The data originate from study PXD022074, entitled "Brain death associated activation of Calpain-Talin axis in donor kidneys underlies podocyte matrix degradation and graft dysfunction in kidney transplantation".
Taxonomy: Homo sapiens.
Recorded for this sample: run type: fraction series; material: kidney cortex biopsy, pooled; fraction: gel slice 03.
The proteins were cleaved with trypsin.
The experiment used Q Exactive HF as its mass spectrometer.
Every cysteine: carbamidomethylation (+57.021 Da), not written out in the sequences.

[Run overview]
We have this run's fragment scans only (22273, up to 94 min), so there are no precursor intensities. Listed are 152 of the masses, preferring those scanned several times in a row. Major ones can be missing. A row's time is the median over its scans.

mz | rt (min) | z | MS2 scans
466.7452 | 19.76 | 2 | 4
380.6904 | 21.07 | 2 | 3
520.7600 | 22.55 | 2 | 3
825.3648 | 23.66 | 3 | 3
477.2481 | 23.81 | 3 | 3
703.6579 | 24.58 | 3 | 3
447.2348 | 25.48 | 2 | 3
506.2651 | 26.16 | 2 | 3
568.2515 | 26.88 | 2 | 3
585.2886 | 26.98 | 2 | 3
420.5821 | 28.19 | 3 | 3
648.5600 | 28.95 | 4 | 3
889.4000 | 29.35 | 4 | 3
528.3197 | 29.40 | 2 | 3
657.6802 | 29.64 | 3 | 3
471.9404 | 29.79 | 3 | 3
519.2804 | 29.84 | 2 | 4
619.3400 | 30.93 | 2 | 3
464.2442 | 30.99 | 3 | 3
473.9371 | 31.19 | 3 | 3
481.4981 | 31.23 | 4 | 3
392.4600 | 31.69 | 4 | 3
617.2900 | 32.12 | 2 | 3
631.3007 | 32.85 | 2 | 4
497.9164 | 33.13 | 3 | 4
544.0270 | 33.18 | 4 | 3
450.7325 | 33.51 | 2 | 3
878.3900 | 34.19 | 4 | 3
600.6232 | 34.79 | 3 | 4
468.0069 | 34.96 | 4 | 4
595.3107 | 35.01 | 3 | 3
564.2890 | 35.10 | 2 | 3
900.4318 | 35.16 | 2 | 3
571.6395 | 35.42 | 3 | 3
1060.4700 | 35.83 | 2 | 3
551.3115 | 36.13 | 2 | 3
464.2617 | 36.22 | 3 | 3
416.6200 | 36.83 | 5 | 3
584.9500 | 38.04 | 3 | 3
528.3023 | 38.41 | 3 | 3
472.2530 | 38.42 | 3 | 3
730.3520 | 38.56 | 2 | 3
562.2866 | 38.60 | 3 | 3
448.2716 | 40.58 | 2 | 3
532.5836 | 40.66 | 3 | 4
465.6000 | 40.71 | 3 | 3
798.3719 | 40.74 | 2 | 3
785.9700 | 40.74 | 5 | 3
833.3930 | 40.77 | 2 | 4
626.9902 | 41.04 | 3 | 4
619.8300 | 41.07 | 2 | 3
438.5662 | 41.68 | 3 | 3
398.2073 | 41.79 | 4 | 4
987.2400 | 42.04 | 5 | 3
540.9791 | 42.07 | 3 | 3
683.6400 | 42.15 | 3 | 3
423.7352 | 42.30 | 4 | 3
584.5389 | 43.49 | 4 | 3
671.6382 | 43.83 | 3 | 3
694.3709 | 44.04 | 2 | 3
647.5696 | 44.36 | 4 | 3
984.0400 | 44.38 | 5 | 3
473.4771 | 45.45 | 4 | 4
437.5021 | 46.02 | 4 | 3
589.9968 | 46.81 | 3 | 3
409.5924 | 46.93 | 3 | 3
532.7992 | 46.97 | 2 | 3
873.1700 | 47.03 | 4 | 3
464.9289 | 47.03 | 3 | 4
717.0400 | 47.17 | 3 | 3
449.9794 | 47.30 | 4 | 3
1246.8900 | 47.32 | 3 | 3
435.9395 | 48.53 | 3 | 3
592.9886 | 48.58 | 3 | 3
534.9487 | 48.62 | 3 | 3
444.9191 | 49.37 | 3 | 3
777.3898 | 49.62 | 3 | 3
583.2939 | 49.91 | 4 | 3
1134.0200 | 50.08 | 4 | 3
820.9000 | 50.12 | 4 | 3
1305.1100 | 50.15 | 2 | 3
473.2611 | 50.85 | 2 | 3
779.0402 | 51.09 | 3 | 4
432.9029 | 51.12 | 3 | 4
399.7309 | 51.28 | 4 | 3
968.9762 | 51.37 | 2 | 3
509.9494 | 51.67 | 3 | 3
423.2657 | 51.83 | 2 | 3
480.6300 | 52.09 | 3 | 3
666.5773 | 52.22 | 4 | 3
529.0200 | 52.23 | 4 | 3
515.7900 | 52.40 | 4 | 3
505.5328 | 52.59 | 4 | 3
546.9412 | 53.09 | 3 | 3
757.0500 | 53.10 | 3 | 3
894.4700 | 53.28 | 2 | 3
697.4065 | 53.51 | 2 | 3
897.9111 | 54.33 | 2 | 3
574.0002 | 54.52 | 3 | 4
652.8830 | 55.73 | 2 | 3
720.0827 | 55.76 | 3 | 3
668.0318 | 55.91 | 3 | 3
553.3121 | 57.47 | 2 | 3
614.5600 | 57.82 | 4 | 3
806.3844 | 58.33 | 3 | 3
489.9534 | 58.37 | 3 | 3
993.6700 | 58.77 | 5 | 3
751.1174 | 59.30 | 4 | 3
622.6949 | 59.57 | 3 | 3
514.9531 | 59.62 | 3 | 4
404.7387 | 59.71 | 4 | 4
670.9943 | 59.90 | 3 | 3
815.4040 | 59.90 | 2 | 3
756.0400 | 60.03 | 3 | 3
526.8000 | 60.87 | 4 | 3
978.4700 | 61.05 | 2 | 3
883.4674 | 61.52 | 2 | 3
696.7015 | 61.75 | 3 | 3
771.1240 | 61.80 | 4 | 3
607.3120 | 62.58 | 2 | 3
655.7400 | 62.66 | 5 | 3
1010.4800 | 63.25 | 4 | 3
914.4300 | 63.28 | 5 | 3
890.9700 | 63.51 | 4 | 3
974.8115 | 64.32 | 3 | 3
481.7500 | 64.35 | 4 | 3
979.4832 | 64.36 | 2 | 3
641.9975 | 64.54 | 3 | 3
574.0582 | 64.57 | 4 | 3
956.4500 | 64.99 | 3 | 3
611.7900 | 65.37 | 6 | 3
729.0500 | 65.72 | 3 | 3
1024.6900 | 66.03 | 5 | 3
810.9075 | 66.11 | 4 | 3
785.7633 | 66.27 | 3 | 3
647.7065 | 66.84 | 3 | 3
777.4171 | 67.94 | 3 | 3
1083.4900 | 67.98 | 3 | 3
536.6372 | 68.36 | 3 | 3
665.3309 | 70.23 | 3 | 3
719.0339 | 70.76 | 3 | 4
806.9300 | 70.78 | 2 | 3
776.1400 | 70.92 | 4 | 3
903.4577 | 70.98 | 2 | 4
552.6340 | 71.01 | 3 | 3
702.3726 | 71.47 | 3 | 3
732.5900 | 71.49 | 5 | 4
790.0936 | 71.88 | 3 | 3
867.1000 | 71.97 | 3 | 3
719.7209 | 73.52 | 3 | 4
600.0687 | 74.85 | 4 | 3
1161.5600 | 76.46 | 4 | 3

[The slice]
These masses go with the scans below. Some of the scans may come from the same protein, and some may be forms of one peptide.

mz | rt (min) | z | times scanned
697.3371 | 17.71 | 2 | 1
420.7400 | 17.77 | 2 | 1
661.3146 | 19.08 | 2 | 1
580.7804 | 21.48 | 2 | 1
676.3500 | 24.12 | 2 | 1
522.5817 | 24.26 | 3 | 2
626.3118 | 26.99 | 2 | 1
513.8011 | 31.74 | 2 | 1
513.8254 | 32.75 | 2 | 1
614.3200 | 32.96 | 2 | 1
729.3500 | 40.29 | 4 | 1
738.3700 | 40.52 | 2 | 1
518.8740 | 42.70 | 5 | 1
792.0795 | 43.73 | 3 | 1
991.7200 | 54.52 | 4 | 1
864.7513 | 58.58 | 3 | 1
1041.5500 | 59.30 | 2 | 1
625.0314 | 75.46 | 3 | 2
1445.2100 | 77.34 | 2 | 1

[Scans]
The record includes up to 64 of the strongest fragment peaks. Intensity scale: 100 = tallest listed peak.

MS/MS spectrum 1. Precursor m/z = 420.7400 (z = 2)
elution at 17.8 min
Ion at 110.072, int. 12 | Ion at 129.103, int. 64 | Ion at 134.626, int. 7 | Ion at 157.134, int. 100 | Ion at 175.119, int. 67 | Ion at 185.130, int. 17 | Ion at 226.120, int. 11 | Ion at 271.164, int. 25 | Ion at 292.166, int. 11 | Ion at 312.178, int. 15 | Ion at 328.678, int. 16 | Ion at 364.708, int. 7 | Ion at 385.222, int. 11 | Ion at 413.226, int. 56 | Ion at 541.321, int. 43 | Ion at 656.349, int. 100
Peak annotations: 157.134: a2 | 656.349: y5 | 175.119: y1 | 413.226: y3 | 541.321: y4 | 271.164: y4^2 | 185.130: b2 | 328.678: y5^2 | 312.178: y2 | 110.072: Imm-H | 385.222: y6^2
Rank 1: ALDKTHR [very strong]
Protein: Myosin-11 (MYH11, P35749)

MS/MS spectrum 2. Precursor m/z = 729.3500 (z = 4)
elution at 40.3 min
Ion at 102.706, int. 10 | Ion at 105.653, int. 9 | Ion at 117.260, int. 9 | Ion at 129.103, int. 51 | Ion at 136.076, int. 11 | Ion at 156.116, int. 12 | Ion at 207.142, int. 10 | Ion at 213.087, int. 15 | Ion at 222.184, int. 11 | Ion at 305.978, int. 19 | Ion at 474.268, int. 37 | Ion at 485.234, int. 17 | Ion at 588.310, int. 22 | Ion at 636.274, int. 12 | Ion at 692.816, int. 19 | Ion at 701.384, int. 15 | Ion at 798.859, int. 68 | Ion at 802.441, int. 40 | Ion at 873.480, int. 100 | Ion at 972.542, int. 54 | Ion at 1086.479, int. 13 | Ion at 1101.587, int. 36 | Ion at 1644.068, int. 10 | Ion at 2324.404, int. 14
Peak annotations: 798.859: y13^2 | 692.816: y11^2 | 1086.479: y8 | 636.274: y10^2
Rank 1: STKQDGDKSLSAVPDIGQCHQDELER at M+1 [weak]
Protein: Golgin subfamily B member 1 (GOLGB1, Q14789), if the peptide is right

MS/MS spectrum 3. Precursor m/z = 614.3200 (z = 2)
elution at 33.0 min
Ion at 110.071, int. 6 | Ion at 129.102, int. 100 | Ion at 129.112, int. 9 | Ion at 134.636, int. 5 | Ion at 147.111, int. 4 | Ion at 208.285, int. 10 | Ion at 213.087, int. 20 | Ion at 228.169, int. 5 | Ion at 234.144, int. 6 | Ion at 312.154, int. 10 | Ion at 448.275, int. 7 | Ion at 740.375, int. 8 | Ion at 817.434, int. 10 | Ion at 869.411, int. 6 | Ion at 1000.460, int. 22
Peak annotations: 129.102: y1-H2O | 1000.460: y8 | 740.375: y6 | 448.275: y4 | 869.411: y7 | 234.144: y2 | 228.169: b2 | 147.111: y1
Rank 1: VKMEYETLSK [very strong]
Protein: Golgin subfamily B member 1 (GOLGB1, Q14789)

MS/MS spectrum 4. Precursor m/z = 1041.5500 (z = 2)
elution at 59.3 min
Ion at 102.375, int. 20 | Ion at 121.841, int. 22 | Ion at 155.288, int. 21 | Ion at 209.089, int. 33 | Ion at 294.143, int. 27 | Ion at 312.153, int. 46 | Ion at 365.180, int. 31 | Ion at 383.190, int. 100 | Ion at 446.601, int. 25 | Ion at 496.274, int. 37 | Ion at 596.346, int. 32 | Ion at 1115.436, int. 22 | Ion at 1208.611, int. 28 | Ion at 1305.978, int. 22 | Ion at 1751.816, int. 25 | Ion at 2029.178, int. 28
Peak annotations: 383.190: b4 | 312.153: b3 | 496.274: b5 | 596.346: y5 | 365.180: b4-H2O | 294.143: b3-H2O
Rank 1: [-17.0265]-QVTALQEEGTLGLYHAQLK [weak]
Protein: Golgin subfamily B member 1 (GOLGB1, Q14789), if the peptide is right

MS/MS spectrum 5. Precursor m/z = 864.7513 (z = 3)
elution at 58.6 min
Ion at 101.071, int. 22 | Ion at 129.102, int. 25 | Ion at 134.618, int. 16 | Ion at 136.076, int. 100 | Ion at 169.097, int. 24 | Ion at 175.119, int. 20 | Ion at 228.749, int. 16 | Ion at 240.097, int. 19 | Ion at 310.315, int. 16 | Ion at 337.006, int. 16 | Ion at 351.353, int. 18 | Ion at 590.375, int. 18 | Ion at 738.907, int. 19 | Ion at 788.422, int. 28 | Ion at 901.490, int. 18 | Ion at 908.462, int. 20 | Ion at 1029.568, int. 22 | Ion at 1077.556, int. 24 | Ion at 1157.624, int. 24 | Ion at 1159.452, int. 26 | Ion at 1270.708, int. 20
Peak annotations: 136.076: Imm-Y | 788.422: y6 | 1159.452: b10 | 1157.624: y9 | 1029.568: y8 | 101.071: Imm-Q | 175.119: y1 | 1270.708: y10
Rank 1: DFSSHDEINNYLQQIDQLKER [strong]
Protein: Golgin subfamily B member 1 (GOLGB1, Q14789)

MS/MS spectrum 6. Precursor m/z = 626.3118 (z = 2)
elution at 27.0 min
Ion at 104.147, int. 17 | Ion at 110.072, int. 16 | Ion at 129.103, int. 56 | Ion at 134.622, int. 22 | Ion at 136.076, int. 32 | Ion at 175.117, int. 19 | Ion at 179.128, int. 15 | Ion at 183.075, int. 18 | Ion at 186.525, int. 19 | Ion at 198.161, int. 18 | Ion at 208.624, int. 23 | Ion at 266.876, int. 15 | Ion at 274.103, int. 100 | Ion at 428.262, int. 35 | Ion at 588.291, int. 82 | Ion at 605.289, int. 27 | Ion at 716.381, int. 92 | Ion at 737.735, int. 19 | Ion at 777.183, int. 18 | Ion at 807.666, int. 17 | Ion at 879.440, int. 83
Peak annotations: 274.103: b3 | 716.381: y6 | 879.440: y7 | 588.291: y5 | 428.262: y4 | 136.076: Imm-Y | 175.117: y1
Rank 1: TGDVYKCPVGR [very strong]
Protein: Integrin alpha-1 (ITGA1, P56199)

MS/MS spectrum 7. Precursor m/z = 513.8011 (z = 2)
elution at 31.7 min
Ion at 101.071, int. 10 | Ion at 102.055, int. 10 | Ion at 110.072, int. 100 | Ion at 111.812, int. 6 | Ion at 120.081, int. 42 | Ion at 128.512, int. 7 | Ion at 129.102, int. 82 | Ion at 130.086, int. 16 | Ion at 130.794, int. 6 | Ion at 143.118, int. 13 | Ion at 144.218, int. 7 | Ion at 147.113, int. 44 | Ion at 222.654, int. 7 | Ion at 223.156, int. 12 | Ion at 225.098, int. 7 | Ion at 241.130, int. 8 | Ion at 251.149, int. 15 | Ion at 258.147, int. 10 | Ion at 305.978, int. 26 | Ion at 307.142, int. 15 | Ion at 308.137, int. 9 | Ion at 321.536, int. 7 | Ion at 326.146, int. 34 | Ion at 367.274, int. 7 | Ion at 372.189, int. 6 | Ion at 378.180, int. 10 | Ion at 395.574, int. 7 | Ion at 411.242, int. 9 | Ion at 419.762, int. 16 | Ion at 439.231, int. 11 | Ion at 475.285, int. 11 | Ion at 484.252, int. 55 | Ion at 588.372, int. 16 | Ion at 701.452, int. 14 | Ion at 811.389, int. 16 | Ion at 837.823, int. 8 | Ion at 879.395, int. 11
Peak annotations: 110.072: Imm-H | 129.102: y1-H2O | 147.113: y1 | 326.146: b3 | 419.762: y7^2 | 588.372: y5 | 130.086: y1-NH3 | 251.149: HI internal | 701.452: y6 | 223.156: HI-CO internal | 475.285: y4 | 439.231: b4 | 258.147: y2-NH3 | 101.071: Imm-Q | 308.137: b3-H2O | 225.098: SH internal
Rank 1: TSHILSLQK [very strong]
Protein: Golgin subfamily B member 1 (GOLGB1, Q14789)

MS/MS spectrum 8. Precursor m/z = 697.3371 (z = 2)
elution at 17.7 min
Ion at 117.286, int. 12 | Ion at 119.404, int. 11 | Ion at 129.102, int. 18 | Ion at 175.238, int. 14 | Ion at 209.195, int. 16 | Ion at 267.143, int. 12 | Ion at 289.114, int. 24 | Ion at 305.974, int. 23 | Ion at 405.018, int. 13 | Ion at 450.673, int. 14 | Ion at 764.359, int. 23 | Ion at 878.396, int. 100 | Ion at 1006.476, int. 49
Peak annotations: 878.396: y8 | 1006.476: y9 | 289.114: b3 | 764.359: y7
Rank 1: SSNVKNENTSGTR [strong]
Protein: Dual E2 ubiquitin-conjugating enzyme/E3 ubiquitin-protein ligase BIRC6 (BIRC6, Q9NR09)

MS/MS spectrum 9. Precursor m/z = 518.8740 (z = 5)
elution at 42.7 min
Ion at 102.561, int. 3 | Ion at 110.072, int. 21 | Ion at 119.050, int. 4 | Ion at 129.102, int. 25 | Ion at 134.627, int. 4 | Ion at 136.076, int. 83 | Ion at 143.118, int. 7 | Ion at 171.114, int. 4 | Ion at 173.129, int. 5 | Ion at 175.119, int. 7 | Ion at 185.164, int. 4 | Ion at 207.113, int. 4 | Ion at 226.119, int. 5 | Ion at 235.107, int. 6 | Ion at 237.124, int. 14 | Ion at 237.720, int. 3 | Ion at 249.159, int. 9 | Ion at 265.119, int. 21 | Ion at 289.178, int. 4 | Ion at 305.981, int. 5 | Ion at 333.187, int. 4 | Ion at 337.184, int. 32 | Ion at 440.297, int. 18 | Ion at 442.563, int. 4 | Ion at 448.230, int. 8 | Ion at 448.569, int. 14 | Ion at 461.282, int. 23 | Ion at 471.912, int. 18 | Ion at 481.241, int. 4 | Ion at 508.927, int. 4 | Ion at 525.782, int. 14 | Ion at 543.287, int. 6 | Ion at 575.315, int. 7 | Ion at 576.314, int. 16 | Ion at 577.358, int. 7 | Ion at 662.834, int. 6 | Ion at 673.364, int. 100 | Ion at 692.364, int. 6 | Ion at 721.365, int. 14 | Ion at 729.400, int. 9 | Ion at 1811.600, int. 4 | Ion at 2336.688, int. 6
Peak annotations: none made
Rank 1: unidentified

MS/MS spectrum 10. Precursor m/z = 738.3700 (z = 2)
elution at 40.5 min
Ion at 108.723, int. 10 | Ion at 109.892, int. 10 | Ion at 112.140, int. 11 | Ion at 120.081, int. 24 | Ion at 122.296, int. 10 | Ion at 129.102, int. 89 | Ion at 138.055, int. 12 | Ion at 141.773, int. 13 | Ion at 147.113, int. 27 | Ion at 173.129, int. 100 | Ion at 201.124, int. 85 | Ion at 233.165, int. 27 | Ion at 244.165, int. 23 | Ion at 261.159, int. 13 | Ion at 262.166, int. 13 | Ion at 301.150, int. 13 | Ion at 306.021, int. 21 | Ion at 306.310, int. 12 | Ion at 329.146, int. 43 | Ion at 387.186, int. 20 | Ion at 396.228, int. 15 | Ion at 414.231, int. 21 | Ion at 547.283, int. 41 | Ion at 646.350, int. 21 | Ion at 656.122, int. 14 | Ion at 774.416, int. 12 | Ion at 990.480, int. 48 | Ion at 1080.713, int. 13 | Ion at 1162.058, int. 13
Peak annotations: 173.129: a2 | 129.102: y1-H2O | 201.124: b2 | 990.480: y9 | 547.283: y5 | 147.113: y1 | 244.165: a3 | 646.350: y6 | 387.186: b4 | 261.159: y2 | 774.416: y7
Rank 1: SLADVESQVSAQNK [very strong]
Protein: Golgin subfamily B member 1 (GOLGB1, Q14789)

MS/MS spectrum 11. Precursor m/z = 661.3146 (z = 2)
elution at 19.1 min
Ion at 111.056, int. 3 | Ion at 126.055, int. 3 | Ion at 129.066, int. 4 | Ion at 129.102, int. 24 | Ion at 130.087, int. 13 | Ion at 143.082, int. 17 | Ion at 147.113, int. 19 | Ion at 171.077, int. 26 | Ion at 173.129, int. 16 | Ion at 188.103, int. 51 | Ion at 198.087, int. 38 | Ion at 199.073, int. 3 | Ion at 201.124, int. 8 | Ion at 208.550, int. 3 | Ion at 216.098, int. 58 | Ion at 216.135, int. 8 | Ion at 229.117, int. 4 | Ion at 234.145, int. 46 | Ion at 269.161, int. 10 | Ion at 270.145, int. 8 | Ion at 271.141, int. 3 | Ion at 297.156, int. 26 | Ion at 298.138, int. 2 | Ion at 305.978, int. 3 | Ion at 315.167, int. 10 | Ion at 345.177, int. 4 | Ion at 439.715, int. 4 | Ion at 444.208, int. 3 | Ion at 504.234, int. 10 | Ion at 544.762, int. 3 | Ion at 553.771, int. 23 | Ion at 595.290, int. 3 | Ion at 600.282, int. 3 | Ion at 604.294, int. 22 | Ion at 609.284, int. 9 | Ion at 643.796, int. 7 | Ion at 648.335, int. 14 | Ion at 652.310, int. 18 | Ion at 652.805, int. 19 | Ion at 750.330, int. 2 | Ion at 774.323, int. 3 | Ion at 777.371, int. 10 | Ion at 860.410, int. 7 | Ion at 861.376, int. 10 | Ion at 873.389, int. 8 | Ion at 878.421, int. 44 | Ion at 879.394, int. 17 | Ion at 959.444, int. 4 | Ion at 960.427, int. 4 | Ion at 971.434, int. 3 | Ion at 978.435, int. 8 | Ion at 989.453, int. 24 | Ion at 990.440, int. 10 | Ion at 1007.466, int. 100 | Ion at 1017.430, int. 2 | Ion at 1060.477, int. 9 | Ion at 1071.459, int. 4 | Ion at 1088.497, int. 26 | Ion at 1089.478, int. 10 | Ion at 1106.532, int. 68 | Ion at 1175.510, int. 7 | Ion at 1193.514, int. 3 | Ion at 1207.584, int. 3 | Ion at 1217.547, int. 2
Peak annotations: 1007.466: y8 | 1106.532: y9 | 216.098: b2 | 188.103: a2 | 234.145: y2 | 878.421: y7 | 198.087: b2-H2O | 297.156: b3-H2O | 1088.497: b9 | 989.453: y8-H2O | 129.102: y1-H2O | 553.771: y9^2 | 604.294: y10^2 | 652.805: p-NH3^2 | 147.113: y1 | 652.310: p-H2O^2 | 173.129: TV-CO internal | 648.335: y5 | 130.087: y1-NH3 | 777.371: y6 | 504.234: y8^2 | 315.167: b3 | 990.440: y8-NH3 | 201.124: TV internal | 216.135: y2-H2O | 1175.510: b10 | 860.410: y7-H2O | 1071.459: b9-NH3 | 439.715: y7^2 | 229.117: VE internal | 345.177: y3-H2O | 959.444: b8 | 544.762: y9-H2O^2 | 199.073: b2-NH3 | 1207.584: y10 | 595.290: y10-H2O^2 | 444.208: b4 | 298.138: b3-NH3
Rank 1: NTVETEREESK [very strong]
Protein: Golgin subfamily B member 1 (GOLGB1, Q14789)

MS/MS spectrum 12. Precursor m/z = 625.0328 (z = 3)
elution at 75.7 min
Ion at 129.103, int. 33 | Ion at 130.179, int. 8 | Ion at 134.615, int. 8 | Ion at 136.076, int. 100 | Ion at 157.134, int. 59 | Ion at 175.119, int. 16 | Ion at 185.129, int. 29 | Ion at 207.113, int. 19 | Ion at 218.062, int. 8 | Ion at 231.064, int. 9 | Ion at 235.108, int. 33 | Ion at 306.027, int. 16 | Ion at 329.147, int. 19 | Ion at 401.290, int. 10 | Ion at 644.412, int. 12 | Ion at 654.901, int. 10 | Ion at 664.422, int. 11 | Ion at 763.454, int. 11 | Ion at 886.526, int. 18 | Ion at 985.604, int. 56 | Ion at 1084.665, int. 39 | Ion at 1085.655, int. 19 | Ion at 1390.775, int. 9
Peak annotations: 136.076: Imm-Y | 157.134: a2 | 985.604: y8 | 1084.665: y9 | 235.108: AY internal | 185.129: b2 | 329.147: AEQ internal | 207.113: AY-CO internal | 886.526: y7 | 175.119: y1 | 644.412: y5 | 763.454: y13^2 | 654.901: y11-NH3^2 | 401.290: y3
Rank 1: LAYAEQLVVELKDIIR [very strong]
Protein: Golgin subfamily B member 1 (GOLGB1, Q14789)

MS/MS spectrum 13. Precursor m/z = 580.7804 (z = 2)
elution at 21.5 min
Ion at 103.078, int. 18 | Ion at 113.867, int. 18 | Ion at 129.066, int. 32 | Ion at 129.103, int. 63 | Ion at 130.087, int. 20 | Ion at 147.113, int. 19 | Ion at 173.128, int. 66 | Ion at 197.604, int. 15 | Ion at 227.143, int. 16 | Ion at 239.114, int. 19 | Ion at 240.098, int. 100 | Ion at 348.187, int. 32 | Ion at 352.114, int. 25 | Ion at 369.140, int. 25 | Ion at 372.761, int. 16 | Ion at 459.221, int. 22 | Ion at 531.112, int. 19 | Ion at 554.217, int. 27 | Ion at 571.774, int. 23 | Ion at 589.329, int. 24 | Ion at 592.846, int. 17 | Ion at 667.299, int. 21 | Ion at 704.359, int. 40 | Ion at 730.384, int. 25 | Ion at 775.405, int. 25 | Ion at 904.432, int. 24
Peak annotations: 240.098: b2-NH3 | 129.103: y1-H2O | 704.359: y6 | 348.187: y3 | 554.217: b5-H2O | 369.140: b3-NH3 | 589.329: y5 | 904.432: y8 | 571.774: p-H2O^2 | 459.221: y4-NH3 | 667.299: b6-H2O | 130.087: y1-NH3 | 147.113: y1 | 239.114: b2-H2O
Rank 1: QQEADIQNSK [very strong]
Protein: Golgin subfamily B member 1 (GOLGB1, Q14789)

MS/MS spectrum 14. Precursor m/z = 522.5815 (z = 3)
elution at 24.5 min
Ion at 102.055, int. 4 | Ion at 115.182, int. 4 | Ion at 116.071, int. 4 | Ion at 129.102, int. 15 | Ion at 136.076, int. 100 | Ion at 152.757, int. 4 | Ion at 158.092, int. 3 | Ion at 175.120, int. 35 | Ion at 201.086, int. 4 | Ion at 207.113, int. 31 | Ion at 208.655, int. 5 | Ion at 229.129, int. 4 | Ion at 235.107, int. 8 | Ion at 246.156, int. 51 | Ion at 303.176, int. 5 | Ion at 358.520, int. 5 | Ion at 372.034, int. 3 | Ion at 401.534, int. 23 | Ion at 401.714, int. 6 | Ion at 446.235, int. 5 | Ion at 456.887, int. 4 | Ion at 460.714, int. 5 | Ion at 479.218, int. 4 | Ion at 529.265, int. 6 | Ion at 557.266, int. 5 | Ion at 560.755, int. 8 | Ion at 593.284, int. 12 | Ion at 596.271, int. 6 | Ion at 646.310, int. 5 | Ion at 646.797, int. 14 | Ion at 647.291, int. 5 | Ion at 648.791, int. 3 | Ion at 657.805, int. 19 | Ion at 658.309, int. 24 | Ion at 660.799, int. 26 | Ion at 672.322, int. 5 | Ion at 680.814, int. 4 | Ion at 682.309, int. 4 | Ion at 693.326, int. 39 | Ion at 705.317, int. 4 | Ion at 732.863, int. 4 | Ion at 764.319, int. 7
Peak annotations: 136.076: Imm-Y | 246.156: y2 | 693.326: y12-NH3^2 | 175.120: y1 | 207.113: a2 | 660.799: b11^2 | 658.309: y11-NH3^2 isotope | 401.534: y10^3 | 657.805: y11-NH3^2 | 593.284: y10-NH3^2 | 235.107: b2 | 560.755: b9^2 | 764.319: b6 | 596.271: b10^2 | 401.714: y7^2 | 646.310: y6 | 460.714: b7^2 | 557.266: y5-H2O | 446.235: y4 | 229.129: y2-NH3 | 201.086: AE internal | 102.055: Imm-E | 158.092: y1-NH3
Rank 1: YAEERDRAEAEAR [very strong]
Protein: Myosin-9 (MYH9, P35579) (or a close relative)

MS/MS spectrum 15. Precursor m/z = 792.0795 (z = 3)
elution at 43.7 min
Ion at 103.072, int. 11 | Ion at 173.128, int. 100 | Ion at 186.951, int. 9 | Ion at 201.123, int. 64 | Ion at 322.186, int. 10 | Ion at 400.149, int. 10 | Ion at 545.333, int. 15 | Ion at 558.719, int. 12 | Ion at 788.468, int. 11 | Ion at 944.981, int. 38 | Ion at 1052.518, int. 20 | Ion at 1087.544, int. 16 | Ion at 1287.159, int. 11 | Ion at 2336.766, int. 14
Peak annotations: 173.128: a2 | 201.123: b2 | 944.981: y17^2 | 1087.544: b11 | 545.333: y5 | 788.468: y7
Rank 1: SLADVESQVSAQNKEKDTVLGR [weak]
Protein: Golgin subfamily B member 1 (GOLGB1, Q14789), if the peptide is right

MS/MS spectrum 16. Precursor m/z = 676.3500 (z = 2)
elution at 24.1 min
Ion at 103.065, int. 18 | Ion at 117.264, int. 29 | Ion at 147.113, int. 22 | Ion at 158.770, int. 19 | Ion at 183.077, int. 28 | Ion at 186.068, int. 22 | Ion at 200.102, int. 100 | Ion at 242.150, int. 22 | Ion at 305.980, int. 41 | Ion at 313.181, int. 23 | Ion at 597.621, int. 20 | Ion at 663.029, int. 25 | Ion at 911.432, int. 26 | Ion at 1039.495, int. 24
Peak annotations: 200.102: b2 | 183.077: b2-NH3 | 911.432: y7 | 1039.495: y8 | 313.181: b3 | 242.150: QL internal | 147.113: y1
Rank 1: AQLQEYQDKTK [strong]
Protein: Golgin subfamily B member 1 (GOLGB1, Q14789)

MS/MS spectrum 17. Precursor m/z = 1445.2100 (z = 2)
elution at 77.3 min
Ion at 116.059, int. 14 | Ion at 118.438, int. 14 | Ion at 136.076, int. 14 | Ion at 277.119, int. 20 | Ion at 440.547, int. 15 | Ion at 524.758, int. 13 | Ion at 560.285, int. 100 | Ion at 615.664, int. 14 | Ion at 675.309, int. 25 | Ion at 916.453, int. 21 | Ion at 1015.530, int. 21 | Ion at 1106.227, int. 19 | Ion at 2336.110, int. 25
Peak annotations: 560.285: y5 | 675.309: y6 | 1015.530: y9 | 916.453: y8 | 277.119: FE internal | 136.076: Imm-Y
Rank 1: TTYFEIFTAGAGTGEVEVVIQDPMGQK at M+1 [weak]
Protein: Filamin-A (FLNA, P21333), if the peptide is right

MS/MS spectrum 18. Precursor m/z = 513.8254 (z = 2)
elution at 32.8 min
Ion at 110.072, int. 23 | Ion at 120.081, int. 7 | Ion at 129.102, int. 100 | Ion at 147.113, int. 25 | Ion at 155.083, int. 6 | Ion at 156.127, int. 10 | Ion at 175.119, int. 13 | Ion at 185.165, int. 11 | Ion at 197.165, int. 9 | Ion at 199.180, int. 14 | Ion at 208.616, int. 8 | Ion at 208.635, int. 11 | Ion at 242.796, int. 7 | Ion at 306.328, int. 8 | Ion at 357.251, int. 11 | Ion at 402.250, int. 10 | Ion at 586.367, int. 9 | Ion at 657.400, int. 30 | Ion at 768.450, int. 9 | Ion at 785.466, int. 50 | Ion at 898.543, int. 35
Peak annotations: 785.466: y7 | 898.543: y8 | 657.400: y6 | 175.119: y1 | 402.250: y3 | 586.367: y5 | 768.450: y7-NH3
Rank 1: KLQAALINR [very strong]
Protein: Golgin subfamily B member 1 (GOLGB1, Q14789)

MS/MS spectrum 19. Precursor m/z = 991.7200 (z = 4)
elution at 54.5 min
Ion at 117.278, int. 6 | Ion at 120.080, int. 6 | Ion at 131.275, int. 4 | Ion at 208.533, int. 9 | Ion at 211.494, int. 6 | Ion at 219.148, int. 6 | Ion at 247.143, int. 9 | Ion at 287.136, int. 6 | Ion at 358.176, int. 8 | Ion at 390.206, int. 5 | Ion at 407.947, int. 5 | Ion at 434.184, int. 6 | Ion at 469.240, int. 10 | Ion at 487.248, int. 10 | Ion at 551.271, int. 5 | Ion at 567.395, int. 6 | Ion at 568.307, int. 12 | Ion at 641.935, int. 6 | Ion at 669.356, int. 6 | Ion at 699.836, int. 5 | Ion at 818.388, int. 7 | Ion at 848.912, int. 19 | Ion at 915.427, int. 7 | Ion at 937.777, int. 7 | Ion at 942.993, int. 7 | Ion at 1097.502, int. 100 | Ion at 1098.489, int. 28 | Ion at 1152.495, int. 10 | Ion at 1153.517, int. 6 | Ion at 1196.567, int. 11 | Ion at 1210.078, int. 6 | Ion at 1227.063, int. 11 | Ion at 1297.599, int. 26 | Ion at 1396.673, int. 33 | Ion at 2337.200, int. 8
Peak annotations: 1396.673: y25-H2O^2 | 848.912: y15^2 | 1227.063: y22^2 | 1152.495: b10 | 247.143: b2 | 358.176: PLM[+15.9949] internal | 915.427: y8 | 818.388: y22^3 | 287.136: TGQ internal | 219.148: a2 | 120.080: Imm-F | 390.206: y3
Rank 1: VFLEDTGQDFPLM[+15.9949]PNEESSLPAVEKEQASTEHQSR at M+2 [weak] or VFLEDTGQDFP[+15.9949]LMPNEESSLPAVEKEQASTEHQSR at M+2 [very weak]
Localization is not certain.
Protein: Golgin subfamily B member 1 (GOLGB1, Q14789), if the peptide is right

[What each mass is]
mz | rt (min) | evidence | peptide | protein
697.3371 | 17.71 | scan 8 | SSNVKNENTSGTR | BIRC6
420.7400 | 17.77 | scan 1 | ALDKTHR | MYH11
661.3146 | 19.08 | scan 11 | NTVETEREESK | GOLGB1
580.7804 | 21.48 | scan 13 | QQEADIQNSK | GOLGB1
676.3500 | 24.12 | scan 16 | AQLQEYQDKTK | GOLGB1
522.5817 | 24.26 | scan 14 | YAEERDRAEAEAR | MYH9 (or a close relative)
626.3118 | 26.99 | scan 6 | TGDVYKCPVGR | ITGA1
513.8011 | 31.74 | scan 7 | TSHILSLQK | GOLGB1
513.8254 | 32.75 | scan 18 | KLQAALINR | GOLGB1
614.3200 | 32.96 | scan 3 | VKMEYETLSK | GOLGB1
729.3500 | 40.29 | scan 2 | STKQDGDKSLSAVPDIGQCHQDELER at M+1 (uncertain) | GOLGB1, if the peptide is right
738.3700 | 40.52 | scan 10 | SLADVESQVSAQNK | GOLGB1
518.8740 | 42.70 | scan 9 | unassigned | -
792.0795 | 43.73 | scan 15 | SLADVESQVSAQNKEKDTVLGR (uncertain) | GOLGB1, if the peptide is right
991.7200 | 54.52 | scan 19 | VFLEDTGQDFPLM[+15.9949]PNEESSLPAVEKEQASTEHQSR at M+2 (only a guess) | GOLGB1, if the peptide is right
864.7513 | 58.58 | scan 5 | DFSSHDEINNYLQQIDQLKER | GOLGB1
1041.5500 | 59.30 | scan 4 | [-17.0265]-QVTALQEEGTLGLYHAQLK (uncertain) | GOLGB1, if the peptide is right
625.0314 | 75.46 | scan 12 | LAYAEQLVVELKDIIR | GOLGB1
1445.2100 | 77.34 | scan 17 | TTYFEIFTAGAGTGEVEVVIQDPMGQK at M+1 (uncertain) | FLNA, if the peptide is right

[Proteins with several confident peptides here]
- Scans 3, 5, 7, 10, 11, 12, 13, 16 and 18: 9 peptides of Golgin subfamily B member 1 (GOLGB1, Q14789). These scans cover residues 54-69, 308-318, 378-386, 994-1002, 1519-1532, 1731-1740, 1828-1848, 2344-2353 and 2919-2929 of its 3259 residues. Scans 2, 4, 15 and 19 may belong here too.